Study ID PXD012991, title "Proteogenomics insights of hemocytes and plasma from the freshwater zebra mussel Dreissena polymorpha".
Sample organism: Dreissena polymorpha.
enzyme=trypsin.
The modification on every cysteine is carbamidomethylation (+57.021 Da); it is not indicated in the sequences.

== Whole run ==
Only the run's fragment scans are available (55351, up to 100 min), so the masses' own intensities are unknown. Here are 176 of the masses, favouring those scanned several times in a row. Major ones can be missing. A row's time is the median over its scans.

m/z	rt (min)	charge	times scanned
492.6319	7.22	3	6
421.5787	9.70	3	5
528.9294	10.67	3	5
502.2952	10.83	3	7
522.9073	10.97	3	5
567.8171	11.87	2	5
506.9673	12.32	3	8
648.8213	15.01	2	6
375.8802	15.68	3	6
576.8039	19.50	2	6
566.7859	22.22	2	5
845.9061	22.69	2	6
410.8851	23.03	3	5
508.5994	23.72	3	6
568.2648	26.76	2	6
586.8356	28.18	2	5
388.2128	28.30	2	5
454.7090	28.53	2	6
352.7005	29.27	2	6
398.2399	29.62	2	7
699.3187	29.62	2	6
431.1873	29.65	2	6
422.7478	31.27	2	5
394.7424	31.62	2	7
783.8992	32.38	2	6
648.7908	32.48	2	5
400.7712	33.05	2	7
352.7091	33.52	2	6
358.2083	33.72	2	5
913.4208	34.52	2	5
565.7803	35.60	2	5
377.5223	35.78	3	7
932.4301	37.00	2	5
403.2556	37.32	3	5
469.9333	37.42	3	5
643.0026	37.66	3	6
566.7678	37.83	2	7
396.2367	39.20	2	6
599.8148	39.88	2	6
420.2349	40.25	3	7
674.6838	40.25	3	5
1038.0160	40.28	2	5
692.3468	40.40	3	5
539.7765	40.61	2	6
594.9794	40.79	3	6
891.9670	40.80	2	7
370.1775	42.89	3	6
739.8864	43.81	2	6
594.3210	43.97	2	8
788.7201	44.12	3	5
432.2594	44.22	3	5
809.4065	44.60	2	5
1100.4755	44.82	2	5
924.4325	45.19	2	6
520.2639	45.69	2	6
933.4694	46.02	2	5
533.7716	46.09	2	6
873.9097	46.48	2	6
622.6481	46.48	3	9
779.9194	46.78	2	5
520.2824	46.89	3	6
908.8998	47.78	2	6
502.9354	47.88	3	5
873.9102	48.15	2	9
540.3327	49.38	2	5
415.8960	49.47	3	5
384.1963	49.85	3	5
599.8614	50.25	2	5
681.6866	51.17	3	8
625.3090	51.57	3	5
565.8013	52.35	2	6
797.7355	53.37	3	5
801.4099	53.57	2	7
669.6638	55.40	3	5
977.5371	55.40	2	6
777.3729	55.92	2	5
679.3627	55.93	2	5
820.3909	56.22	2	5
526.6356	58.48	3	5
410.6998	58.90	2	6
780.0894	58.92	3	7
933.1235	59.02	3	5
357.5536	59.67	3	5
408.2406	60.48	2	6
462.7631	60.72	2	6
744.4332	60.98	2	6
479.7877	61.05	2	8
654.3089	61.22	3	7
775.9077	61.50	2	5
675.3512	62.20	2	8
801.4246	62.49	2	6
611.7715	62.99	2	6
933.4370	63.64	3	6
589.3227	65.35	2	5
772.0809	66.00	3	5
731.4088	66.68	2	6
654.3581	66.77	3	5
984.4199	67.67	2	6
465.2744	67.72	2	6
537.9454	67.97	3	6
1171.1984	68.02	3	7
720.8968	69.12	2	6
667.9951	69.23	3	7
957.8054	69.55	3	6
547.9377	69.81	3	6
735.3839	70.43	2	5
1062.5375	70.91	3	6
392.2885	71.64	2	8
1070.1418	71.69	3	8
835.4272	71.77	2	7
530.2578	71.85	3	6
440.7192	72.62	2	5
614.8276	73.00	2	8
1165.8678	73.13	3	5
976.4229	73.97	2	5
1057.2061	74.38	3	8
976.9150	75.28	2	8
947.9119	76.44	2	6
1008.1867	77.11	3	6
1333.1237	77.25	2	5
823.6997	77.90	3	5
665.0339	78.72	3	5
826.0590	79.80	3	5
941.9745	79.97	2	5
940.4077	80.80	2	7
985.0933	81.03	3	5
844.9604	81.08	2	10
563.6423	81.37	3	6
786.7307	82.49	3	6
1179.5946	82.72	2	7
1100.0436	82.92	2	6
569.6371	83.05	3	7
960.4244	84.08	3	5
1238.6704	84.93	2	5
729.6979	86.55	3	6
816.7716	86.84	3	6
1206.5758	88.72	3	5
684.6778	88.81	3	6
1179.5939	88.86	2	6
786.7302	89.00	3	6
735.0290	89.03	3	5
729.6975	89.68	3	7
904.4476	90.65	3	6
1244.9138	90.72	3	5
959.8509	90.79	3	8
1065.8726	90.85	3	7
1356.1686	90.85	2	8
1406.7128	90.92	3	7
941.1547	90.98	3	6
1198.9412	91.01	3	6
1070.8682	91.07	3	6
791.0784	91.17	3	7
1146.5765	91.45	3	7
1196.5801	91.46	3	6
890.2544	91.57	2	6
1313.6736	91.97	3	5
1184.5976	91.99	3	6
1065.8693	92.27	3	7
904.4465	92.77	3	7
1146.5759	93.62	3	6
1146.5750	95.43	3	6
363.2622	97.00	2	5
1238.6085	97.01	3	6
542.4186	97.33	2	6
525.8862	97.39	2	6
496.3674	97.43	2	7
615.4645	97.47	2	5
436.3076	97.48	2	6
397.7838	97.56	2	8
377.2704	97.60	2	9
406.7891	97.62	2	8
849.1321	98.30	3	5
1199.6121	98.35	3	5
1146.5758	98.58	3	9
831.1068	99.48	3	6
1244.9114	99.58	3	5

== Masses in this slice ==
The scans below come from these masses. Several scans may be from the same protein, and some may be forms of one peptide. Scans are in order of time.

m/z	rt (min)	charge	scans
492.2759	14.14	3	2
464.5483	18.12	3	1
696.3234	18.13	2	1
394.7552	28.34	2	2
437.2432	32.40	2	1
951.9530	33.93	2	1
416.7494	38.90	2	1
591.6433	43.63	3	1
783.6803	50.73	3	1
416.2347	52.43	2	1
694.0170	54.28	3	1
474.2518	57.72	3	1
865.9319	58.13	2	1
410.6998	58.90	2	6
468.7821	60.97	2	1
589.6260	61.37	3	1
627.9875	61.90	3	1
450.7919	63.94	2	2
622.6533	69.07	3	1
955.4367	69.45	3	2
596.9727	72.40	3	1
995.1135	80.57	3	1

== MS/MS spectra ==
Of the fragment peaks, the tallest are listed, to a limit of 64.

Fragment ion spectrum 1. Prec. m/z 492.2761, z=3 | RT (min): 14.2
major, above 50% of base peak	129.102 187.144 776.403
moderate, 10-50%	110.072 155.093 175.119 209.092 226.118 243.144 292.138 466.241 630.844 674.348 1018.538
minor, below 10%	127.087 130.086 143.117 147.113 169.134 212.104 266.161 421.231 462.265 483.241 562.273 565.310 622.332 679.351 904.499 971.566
Proposed sequence: no confident match

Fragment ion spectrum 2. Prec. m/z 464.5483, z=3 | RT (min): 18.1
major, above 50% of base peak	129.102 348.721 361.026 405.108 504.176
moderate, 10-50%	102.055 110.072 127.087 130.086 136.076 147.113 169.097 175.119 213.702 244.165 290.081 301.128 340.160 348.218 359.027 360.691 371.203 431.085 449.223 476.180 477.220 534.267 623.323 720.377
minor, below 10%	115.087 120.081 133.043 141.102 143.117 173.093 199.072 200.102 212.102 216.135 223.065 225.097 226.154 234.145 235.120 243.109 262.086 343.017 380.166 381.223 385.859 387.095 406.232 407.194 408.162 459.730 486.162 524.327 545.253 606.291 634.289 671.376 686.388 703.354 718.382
Proposed sequence: CEDVPAPNQHPK
Conf.: 90%
Other candidates: -
Annotation: 102.055 imm E, 110.072 imm H, 129.102 y1-H2O, 130.086 y1-NH3, 133.043 a1, 147.113 y1, 226.154 y2-H2O, 244.165 y2, 262.086 a2, 290.081 b2, 340.160 PNQ internal, 360.691 y6^2+, 380.166 NQH internal, 381.223 y3, 387.095 b3-H2O, 405.108 b3, 476.180 a4, 477.220 PNQH internal, 486.162 b4-H2O, 504.176 b4, 606.291 y5-NH3, 623.323 y5, 703.354 y6-NH3, 720.377 y6

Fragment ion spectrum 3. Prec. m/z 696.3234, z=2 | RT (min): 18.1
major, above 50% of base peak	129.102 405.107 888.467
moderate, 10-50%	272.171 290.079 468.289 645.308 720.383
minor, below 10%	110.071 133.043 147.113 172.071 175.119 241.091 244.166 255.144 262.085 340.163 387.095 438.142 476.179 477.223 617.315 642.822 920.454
The same neutral mass as scan 2, at another charge and at about the same time. Shared peaks include that scan's b2, b3, y1, y2 and y6.
Proposed sequence: CEDVPAPNQHPK
Conf.: 99%
Other candidates: -
Annotation: 110.071 imm H, 129.102 y1-H2O, 133.043 a1, 147.113 y1, 244.166 y2, 262.085 a2, 290.079 b2, 340.163 PNQ internal, 387.095 b3-H2O, 405.107 b3, 477.223 PNQH internal, 645.308 PAPNQH internal, 720.383 y6, 888.467 y8

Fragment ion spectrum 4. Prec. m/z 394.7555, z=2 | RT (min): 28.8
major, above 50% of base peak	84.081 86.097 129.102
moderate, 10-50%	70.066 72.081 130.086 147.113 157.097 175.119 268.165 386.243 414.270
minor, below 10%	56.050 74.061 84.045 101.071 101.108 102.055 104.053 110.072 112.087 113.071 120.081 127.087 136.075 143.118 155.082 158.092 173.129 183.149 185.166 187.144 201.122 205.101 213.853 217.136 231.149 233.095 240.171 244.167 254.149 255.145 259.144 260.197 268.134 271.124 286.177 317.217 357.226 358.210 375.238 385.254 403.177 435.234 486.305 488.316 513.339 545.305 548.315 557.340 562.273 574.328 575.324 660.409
Proposed sequence: KFVPGLK
Conf.: 99%
Other candidates: -
Annotation: 70.066 imm P, 72.081 imm V, 84.081 imm K-NH3, 86.097 imm L/I, 101.108 a1, 120.081 imm F, 129.102 y1-H2O, 130.086 y1-NH3, 147.113 y1, 254.149 VPG internal, 259.144 b2-NH3, 260.197 y2, 268.165 PGL internal, 317.217 y3, 357.226 b3-H2O, 358.210 b3-NH3, 375.238 b3, 386.243 prec-NH3^2+, 414.270 y4, 513.339 y5, 660.409 y6

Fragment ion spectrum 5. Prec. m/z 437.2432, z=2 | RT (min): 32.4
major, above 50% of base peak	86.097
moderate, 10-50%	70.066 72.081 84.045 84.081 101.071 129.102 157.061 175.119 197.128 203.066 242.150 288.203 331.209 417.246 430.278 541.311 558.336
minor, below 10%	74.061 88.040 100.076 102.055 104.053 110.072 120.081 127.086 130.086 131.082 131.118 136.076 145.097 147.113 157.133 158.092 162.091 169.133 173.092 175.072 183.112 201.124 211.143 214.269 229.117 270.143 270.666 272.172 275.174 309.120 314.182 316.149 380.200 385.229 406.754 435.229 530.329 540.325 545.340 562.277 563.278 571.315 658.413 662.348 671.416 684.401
Proposed sequence: SDLQVGVR
Conf.: 99%
Other candidates: -
Annotation: 72.081 imm V, 84.045 imm Q-NH3, 86.097 imm L/I, 88.040 imm D, 101.071 imm Q, 158.092 y1-NH3, 175.072 a2, 175.119 y1, 201.124 DL-CO internal, 203.066 b2, 229.117 DL internal, 242.150 LQ internal, 314.182 y3-NH3, 316.149 b3, 331.209 y3, 430.278 y4, 541.311 y5-NH3, 558.336 y5, 671.416 y6

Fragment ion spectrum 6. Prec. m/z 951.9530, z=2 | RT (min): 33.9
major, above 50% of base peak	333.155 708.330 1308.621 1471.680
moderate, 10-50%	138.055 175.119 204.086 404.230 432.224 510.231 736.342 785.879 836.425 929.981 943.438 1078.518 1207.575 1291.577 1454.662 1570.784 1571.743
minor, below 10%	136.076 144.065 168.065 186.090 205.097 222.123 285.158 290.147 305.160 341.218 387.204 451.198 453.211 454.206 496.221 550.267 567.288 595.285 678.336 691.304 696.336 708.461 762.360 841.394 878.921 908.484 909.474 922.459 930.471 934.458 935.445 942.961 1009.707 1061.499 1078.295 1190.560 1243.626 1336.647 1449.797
Proposed sequence: FGQVYTEQNKPTGYDR
Conf.: 99%
Other candidates: -
Annotation: 136.076 imm Y, 175.119 y1, 205.097 b2, 285.158 GQV internal, 290.147 y2, 305.160 a3, 333.155 b3, 404.230 a4, 432.224 b4, 453.211 y3, 510.231 y4, 567.288 a5, 595.285 b5, 691.304 y6-NH3, 696.336 b6, 708.330 y6, 736.342 y12^2+, 785.879 y13^2+, 836.425 y7, 841.394 y14-NH3^2+, 943.438 prec-NH3^2+, 1061.499 y9-NH3, 1078.518 y9, 1207.575 y10, 1308.621 y11, 1454.662 y12-NH3, 1471.680 y12

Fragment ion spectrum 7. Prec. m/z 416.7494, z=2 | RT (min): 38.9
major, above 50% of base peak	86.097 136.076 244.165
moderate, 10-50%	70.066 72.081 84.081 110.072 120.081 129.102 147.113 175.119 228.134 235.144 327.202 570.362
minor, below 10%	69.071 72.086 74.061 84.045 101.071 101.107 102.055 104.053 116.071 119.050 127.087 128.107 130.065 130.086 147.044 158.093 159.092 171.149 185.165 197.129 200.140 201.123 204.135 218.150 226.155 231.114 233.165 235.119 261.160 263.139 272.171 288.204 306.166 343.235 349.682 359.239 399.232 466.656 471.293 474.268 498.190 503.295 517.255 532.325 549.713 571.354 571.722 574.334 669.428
Proposed sequence: YVVQVPK
Conf.: 99%
Other candidates: -
Annotation: 70.066 imm P, 72.081 imm V, 84.045 imm Q-NH3, 84.081 imm K-NH3, 101.071 imm Q, 101.107 imm K, 129.102 y1-H2O, 130.086 y1-NH3, 136.076 imm Y, 147.113 y1, 197.129 VP internal, 200.140 VQ-CO internal, 226.155 y2-H2O, 228.134 VQ internal, 235.144 a2, 244.165 y2, 263.139 b2, 327.202 VVQ internal, 343.235 y3, 471.293 y4, 570.362 y5, 669.428 y6

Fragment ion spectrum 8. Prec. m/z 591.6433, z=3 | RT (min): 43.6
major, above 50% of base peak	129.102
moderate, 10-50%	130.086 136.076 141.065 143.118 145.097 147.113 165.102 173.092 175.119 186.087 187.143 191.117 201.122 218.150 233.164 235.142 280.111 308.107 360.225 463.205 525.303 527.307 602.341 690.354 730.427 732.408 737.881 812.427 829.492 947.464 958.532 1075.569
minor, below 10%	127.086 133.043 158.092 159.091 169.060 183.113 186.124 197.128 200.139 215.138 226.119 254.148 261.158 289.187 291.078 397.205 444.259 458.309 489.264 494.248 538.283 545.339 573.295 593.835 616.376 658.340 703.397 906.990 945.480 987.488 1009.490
Proposed sequence: ANITDDGKEVNASGIIR
Conf.: 99%
Other candidates: -
Annotation: 158.092 a2, 169.060 b2-NH3, 175.119 y1, 186.087 b2, 458.309 y4, 545.339 y5, 616.376 y6, 730.427 y7, 737.881 y14^2+, 829.492 y8, 958.532 y9

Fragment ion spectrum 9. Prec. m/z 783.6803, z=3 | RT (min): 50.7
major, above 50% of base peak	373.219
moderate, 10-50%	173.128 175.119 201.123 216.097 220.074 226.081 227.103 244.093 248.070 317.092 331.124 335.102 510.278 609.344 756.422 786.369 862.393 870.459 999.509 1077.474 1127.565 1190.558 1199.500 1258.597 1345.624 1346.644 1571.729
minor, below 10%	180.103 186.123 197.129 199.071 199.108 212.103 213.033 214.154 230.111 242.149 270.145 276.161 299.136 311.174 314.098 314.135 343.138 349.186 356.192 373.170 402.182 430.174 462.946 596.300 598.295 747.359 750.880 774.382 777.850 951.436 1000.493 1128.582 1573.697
Proposed sequence: SCSLSQDPESMQENFVHPTR
Conf.: 99%
Other candidates: -
Annotation: 173.128 SL-CO internal, 175.119 y1, 199.108 PT internal, 201.123 SL internal, 216.097 SQ internal, 220.074 a2, 227.103 PE internal, 244.093 QD internal, 248.070 b2, 314.135 PES internal, 317.092 b3-H2O, 331.124 SQD internal, 335.102 b3, 356.192 y3-NH3, 373.219 y3, 430.174 b4-H2O, 510.278 y4, 609.344 y5, 756.422 y6, 777.850 y13-NH3^2+, 786.369 y13^2+, 870.459 y7, 951.436 y16^2+, 999.509 y8, 1127.565 y9, 1258.597 y10, 1345.624 y11, 1571.729 y13

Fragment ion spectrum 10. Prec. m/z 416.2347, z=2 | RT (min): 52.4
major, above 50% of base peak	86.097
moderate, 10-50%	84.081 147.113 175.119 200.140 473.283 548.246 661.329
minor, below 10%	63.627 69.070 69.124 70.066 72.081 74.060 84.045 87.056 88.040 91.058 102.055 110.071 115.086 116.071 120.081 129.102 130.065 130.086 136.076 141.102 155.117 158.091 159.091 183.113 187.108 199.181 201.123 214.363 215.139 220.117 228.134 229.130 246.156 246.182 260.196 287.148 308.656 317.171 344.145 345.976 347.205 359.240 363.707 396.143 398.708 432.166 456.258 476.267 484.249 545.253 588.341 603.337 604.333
Proposed sequence: none found

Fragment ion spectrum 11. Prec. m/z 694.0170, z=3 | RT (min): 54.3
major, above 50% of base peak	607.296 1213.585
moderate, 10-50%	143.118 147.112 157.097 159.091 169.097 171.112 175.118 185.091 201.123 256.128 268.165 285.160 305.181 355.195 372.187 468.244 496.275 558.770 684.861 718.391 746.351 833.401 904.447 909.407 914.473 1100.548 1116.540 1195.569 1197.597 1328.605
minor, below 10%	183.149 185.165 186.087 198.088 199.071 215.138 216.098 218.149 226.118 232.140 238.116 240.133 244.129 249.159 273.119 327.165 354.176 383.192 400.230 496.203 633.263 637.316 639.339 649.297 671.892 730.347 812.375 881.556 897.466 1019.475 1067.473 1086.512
Proposed sequence: VGQSPAVLDPPDADHLYSAK
Conf.: 99%
Other candidates: -
Annotation: 143.118 AV-CO internal, 147.112 y1, 157.097 b2, 169.097 PA internal, 171.112 AV internal, 185.091 SP internal, 186.087 GQ internal, 198.088 QS-H2O internal, 201.123 y2-NH3, 216.098 QS internal, 218.149 y2, 238.116 SPA-H2O internal, 256.128 SPA internal, 268.165 PAV internal, 273.119 GQS internal, 285.160 b3, 305.181 y3, 354.176 b4-H2O, 355.195 SPAV internal, 372.187 b4, 468.244 y4, 496.203 PPDAD internal, 496.275 PAVLD internal, 558.770 y10^2+, 607.296 y11^2+, 633.263 PPDADH internal, 639.339 b7, 718.391 y6, 833.401 y7, 904.447 y8, 1019.475 y9, 1116.540 y10, 1195.569 y11-H2O, 1213.585 y11, 1328.605 y12

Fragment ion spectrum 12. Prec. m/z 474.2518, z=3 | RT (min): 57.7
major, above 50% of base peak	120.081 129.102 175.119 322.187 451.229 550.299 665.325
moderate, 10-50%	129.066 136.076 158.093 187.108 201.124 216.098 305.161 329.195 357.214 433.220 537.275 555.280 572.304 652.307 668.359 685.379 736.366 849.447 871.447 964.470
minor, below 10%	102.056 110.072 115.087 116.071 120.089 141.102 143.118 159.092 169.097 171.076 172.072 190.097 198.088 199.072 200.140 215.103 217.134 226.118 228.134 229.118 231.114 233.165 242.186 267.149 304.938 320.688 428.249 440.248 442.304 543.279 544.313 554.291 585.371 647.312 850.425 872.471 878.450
Proposed sequence: TNLKDIADVEFR
Conf.: 99%
Other candidates: -
Annotation: 102.056 imm E, 120.081 imm F, 158.093 y1-NH3, 175.119 y1, 187.108 DV-CO internal, 198.088 b2-H2O, 199.072 b2-NH3, 200.140 NL-CO internal, 201.124 DI-CO internal, 215.103 DV internal, 216.098 b2, 226.118 y3^2+, 228.134 NL internal, 229.118 DI internal, 242.186 LK internal, 305.161 y2-NH3, 322.187 y2, 357.214 LKD internal, 428.249 KDIA internal, 433.220 y3-H2O, 440.248 b4-NH3, 451.229 y3, 550.299 y4, 554.291 b5-H2O, 555.280 b5-NH3, 572.304 b5, 647.312 y5-H2O, 665.325 y5, 668.359 b6-NH3, 685.379 b6, 736.366 y6, 849.447 y7, 871.447 b8, 964.470 y8

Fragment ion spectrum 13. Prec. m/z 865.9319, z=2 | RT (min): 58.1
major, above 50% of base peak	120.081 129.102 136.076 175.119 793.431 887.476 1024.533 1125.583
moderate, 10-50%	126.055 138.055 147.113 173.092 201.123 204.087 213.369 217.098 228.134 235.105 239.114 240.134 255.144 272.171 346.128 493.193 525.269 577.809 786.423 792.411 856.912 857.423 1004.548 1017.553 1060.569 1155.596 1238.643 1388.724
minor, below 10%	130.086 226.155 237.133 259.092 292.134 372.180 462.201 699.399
Proposed sequence: unassigned

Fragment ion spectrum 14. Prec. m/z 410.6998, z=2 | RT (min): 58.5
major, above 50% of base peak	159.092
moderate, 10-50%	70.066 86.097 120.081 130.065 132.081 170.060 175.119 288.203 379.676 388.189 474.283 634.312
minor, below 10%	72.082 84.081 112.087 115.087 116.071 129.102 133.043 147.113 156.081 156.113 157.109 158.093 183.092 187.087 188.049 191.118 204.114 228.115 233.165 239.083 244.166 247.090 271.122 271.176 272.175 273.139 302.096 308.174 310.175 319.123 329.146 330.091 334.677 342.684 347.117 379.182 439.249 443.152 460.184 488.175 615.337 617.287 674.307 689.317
Proposed sequence: not identified

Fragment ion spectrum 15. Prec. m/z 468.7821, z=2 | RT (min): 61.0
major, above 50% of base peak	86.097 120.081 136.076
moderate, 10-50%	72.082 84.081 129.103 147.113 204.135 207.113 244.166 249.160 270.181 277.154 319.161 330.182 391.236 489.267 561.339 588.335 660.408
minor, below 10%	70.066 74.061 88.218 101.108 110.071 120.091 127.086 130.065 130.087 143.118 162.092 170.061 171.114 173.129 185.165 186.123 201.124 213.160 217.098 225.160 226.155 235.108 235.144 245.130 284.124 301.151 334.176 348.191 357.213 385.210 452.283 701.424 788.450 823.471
Proposed sequence: LYVAVFPK
Conf.: 99%
Other candidates: -
Annotation: 70.066 imm P, 72.082 imm V, 84.081 imm K-NH3, 86.097 imm L/I, 101.108 imm K, 120.081 imm F, 129.103 y1-H2O, 130.087 y1-NH3, 136.076 imm Y, 143.118 VA-CO internal, 147.113 y1, 171.114 VA internal, 226.155 y2-H2O, 244.166 y2, 245.130 FP internal, 249.160 a2, 270.181 VAV internal, 277.154 b2, 334.176 YVA internal, 391.236 y3, 561.339 y5, 660.408 y6, 823.471 y7

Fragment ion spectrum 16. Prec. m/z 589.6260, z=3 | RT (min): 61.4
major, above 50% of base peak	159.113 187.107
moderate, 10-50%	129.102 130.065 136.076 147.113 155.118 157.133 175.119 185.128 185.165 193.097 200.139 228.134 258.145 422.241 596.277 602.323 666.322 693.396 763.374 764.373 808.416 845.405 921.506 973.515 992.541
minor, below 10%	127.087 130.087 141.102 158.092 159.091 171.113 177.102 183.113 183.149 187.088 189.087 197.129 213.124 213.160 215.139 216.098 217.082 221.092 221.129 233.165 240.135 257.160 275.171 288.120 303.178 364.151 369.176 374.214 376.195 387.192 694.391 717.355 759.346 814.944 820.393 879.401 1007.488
Proposed sequence: NIFTDAMKQDVEAQR with an M+1 precursor
Conf.: 90%
Other candidates: -
Annotation: 158.092 y1-NH3, 175.119 y1, 200.139 a2, 228.134 b2, 303.178 y2, 374.214 y3, 602.323 y5, 717.355 y6, 845.405 y7, 973.515 y8

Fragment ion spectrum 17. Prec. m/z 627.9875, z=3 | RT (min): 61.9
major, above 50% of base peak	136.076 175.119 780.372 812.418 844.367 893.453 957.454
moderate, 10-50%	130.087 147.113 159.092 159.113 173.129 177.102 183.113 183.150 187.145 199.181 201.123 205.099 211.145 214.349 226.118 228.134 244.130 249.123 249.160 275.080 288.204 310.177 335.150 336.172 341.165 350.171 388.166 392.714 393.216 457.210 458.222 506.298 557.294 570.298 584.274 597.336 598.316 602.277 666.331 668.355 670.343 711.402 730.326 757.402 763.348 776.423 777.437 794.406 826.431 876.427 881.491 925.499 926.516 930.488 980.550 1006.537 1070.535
Proposed sequence: VDKDGSPILLNCLM(+15.99)YK
Conf.: 99%
Other candidates: -
Annotation: 130.087 y1-NH3, 136.076 imm Y, 147.113 y1, 249.123 b5-H2O^2+, 310.177 y2, 341.165 b7-H2O^2+, 350.171 b7^2+, 388.166 LNC internal, 393.216 y3-CH4SO, 457.210 y3, 458.222 b4, 506.298 y4-CH4SO, 570.298 y4, 584.274 b6-H2O, 602.277 b6, 666.331 y5-CH4SO, 730.326 y5, 780.372 y6-CH4SO, 794.406 b8-H2O, 812.418 b8, 844.367 y6, 893.453 y7-CH4SO, 925.499 b9, 957.454 y7, 1006.537 y8-CH4SO, 1070.535 y8

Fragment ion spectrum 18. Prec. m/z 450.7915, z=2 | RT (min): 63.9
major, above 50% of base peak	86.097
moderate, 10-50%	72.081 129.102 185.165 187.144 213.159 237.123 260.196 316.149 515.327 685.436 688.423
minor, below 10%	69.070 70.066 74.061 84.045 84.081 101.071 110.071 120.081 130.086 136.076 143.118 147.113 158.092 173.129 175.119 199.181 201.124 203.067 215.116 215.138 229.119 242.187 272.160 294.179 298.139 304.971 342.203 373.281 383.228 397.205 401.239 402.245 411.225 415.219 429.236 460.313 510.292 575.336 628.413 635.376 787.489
Proposed sequence: IVIDSILK
Conf.: 98%
Other candidates: -
Annotation: 72.081 imm V, 84.081 imm K-NH3, 86.097 imm L/I, 129.102 y1-H2O, 130.086 y1-NH3, 147.113 y1, 173.129 SI-CO internal, 185.165 a2, 201.124 SI internal, 203.067 DS internal, 213.159 b2, 229.119 ID internal, 242.187 y2-H2O, 260.196 y2, 298.139 IDS-H2O internal, 316.149 IDS internal, 373.281 y3, 415.219 VIDS internal, 429.236 IDSI internal, 460.313 y4, 510.292 b5-H2O, 575.336 y5, 688.423 y6, 787.489 y7
Likely also present: TLGIIGLGR, charge 2, m/z 450.29; its peaks: 175.119 y1, 215.138 b2, 272.160 b3, 402.245 y4, 515.327 y5, 628.413 y6, 685.436 y7

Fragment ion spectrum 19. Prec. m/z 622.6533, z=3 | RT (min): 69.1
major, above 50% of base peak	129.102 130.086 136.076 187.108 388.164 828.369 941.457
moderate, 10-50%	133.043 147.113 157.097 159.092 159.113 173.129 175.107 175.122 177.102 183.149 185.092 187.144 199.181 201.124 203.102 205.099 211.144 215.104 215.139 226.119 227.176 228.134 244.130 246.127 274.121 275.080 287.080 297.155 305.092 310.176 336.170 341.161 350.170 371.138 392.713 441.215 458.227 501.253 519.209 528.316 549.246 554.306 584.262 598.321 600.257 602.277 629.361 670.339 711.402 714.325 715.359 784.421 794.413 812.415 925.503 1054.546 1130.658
Against scan 17, this peptide measures about 16.00 Da lighter. Shared peaks include scan 17's b4, b6, b7^2+, b8, b9, y1 and y2. Moved by the same mass: scan 17's y3 to 441.215, y4 to 554.306, y5 to 714.325, y6 to 828.369, y7 to 941.457.
Proposed sequence: VDKDGSPILLNCLMYK
Conf.: 99%
Other candidates: -
Annotation: 129.102 y1-H2O, 130.086 y1-NH3, 133.043 imm C(cam), 136.076 imm Y, 147.113 y1, 157.097 SP-CO internal, 183.149 PI-CO internal, 185.092 SP internal, 187.108 a2, 199.181 IL-CO internal, 211.144 PI internal, 215.104 b2, 227.176 IL internal, 228.134 LN internal, 244.130 DK internal, 246.127 CL-CO internal, 274.121 CL internal, 275.080 NC internal, 310.176 y2, 341.161 b7-H2O^2+, 350.170 b7^2+, 388.164 LNC internal, 441.215 y3, 458.227 b4, 519.209 NCLM internal, 554.306 y4, 584.262 b6-H2O, 602.277 b6, 714.325 y5, 784.421 a8, 794.413 b8-H2O, 812.415 b8, 828.369 y6, 925.503 b9, 941.457 y7, 1054.546 y8

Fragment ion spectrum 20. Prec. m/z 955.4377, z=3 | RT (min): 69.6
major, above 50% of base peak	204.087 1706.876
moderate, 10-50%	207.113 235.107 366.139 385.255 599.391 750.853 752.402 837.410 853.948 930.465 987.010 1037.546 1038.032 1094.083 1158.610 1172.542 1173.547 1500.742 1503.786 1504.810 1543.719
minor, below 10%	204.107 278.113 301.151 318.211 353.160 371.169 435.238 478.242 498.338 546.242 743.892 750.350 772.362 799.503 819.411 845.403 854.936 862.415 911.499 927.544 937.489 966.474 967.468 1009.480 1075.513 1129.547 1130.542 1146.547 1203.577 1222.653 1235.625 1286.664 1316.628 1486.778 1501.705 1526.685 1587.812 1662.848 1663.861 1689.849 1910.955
Proposed sequence: unknown

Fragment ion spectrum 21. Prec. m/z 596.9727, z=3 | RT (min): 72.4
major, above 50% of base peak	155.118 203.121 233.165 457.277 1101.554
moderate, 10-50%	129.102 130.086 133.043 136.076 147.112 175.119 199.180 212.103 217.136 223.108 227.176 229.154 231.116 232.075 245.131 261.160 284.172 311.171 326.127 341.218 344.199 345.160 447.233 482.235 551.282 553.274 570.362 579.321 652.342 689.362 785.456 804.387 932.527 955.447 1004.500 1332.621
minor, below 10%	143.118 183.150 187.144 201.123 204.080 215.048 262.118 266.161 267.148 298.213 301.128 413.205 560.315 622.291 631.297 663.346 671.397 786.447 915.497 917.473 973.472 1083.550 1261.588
Proposed sequence: VMLIACPSLDELYHK
Conf.: 99%
Other candidates: -
Annotation: 129.102 y1-H2O, 130.086 y1-NH3, 133.043 imm C(cam), 136.076 imm Y, 147.112 y1, 203.121 a2, 231.116 b2, 266.161 y2-H2O, 267.148 y2-NH3, 284.172 y2, 298.213 LIA internal, 344.199 b3, 345.160 IAC internal, 413.205 PSLD internal, 447.233 y3, 457.277 b4, 551.282 y9^2+, 560.315 y4, 622.291 y10-H2O^2+, 631.297 y10^2+, 689.362 y5, 804.387 y6, 917.473 y7, 1004.500 y8, 1083.550 y9-H2O, 1101.554 y9, 1261.588 y10, 1332.621 y11

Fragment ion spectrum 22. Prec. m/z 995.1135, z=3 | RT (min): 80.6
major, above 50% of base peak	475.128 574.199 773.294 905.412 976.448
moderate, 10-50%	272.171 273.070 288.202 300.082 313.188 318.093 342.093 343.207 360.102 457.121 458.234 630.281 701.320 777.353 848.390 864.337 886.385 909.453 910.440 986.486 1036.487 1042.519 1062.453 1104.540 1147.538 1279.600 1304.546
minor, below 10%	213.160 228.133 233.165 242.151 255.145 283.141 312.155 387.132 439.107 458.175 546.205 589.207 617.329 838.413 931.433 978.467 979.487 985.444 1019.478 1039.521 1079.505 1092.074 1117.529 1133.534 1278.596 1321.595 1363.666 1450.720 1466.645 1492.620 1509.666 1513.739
Proposed sequence: MADDGDVAALVVDNGSGMCKAGFAGDDAPR with an M+1 precursor
Conf.: 75%
Other candidates: MADDGDVAALVVDN(+0.98)GSGMCKAGFAGDDAPR - 10%
Annotation (best match): 242.151 VAA internal, 255.145 y2-NH3, 272.171 y2, 343.207 y3, 458.234 y4, 630.281 y6, 701.320 y7, 848.390 y8, 905.412 y9, 976.448 y10, 1104.540 y11

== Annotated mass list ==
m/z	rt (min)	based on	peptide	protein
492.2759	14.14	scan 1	not assigned	-
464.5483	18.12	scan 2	CEDVPAPNQHPK	Lysosome-associated membrane glycoprotein 5 (A0A9D4FZF3)
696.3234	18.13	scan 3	CEDVPAPNQHPK	Lysosome-associated membrane glycoprotein 5 (A0A9D4FZF3)
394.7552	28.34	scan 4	KFVPGLK	Uncharacterized protein (A0A9D4RME7)
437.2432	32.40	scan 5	SDLQVGVR	Formimidoyltransferase-cyclodeaminase (A0A9D3YTN5)
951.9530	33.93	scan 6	FGQVYTEQNKPTGYDR	Dolichyl-diphosphooligosaccharide--protein glycosyltransferase subunit STT3A (A0A9D4NMX3)
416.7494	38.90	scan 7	YVVQVPK	DBC1/CARP1 catalytically inactive NUDIX hydrolase domain-containing protein (A0A9D4RBN5)
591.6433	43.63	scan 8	ANITDDGKEVNASGIIR	Macro domain-containing protein (A0A9D4R0L9)
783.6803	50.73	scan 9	SCSLSQDPESMQENFVHPTR	DBC1/CARP1 catalytically inactive NUDIX hydrolase domain-containing protein (A0A9D4RBN5)
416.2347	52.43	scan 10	not assigned	-
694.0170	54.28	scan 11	VGQSPAVLDPPDADHLYSAK	DBC1/CARP1 catalytically inactive NUDIX hydrolase domain-containing protein (A0A9D4RBN5)
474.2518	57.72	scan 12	TNLKDIADVEFR	Formimidoyltransferase-cyclodeaminase (A0A9D3YTN5)
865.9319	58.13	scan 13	not assigned	-
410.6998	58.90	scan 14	not assigned	-
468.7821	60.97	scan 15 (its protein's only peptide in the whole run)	LYVAVFPK	TAR DNA-binding protein 43 (A0A9D4JTI7) (rests on one peptide)
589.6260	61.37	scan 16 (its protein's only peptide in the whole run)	NIFTDAMKQDVEAQR with an M+1 precursor	Caspase-2 (A0A9D4EKN5) (rests on one peptide)
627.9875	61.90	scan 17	VDKDGSPILLNCLM(+15.99)YK	Dolichyl-diphosphooligosaccharide--protein glycosyltransferase subunit STT3A (A0A9D4NMX3)
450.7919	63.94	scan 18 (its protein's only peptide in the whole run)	IVIDSILK	Cytochrome P450 20A1 (A0A9D3YXV1) (rests on one peptide)
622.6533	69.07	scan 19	VDKDGSPILLNCLMYK	Dolichyl-diphosphooligosaccharide--protein glycosyltransferase subunit STT3A (A0A9D4NMX3)
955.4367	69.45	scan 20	not assigned	-
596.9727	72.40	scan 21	VMLIACPSLDELYHK	DBC1/CARP1 catalytically inactive NUDIX hydrolase domain-containing protein (A0A9D4RBN5)
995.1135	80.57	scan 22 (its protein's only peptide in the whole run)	MADDGDVAALVVDNGSGMCKAGFAGDDAPR with an M+1 precursor (uncertain)	Uncharacterized protein (A0A9D4L125) (rests on one peptide)

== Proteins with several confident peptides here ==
- Scans 5 and 12: 2 peptides of Formimidoyltransferase-cyclodeaminase (DPMN_065497, A0A9D3YTN5). These scans cover residues 477-484 and 499-510 of its 540 residues.
- Scans 6, 17 and 19: 2 peptides of Dolichyl-diphosphooligosaccharide--protein glycosyltransferase subunit STT3A (DPMN_022692, A0A9D4NMX3). These scans cover residues 633-648 and 654-669 of its 818 residues.
- Scans 7, 9, 11 and 21: 4 peptides of DBC1/CARP1 catalytically inactive NUDIX hydrolase domain-containing protein (DPMN_025438, A0A9D4RBN5). These scans cover residues 285-291 and 352-406 of its 544 residues.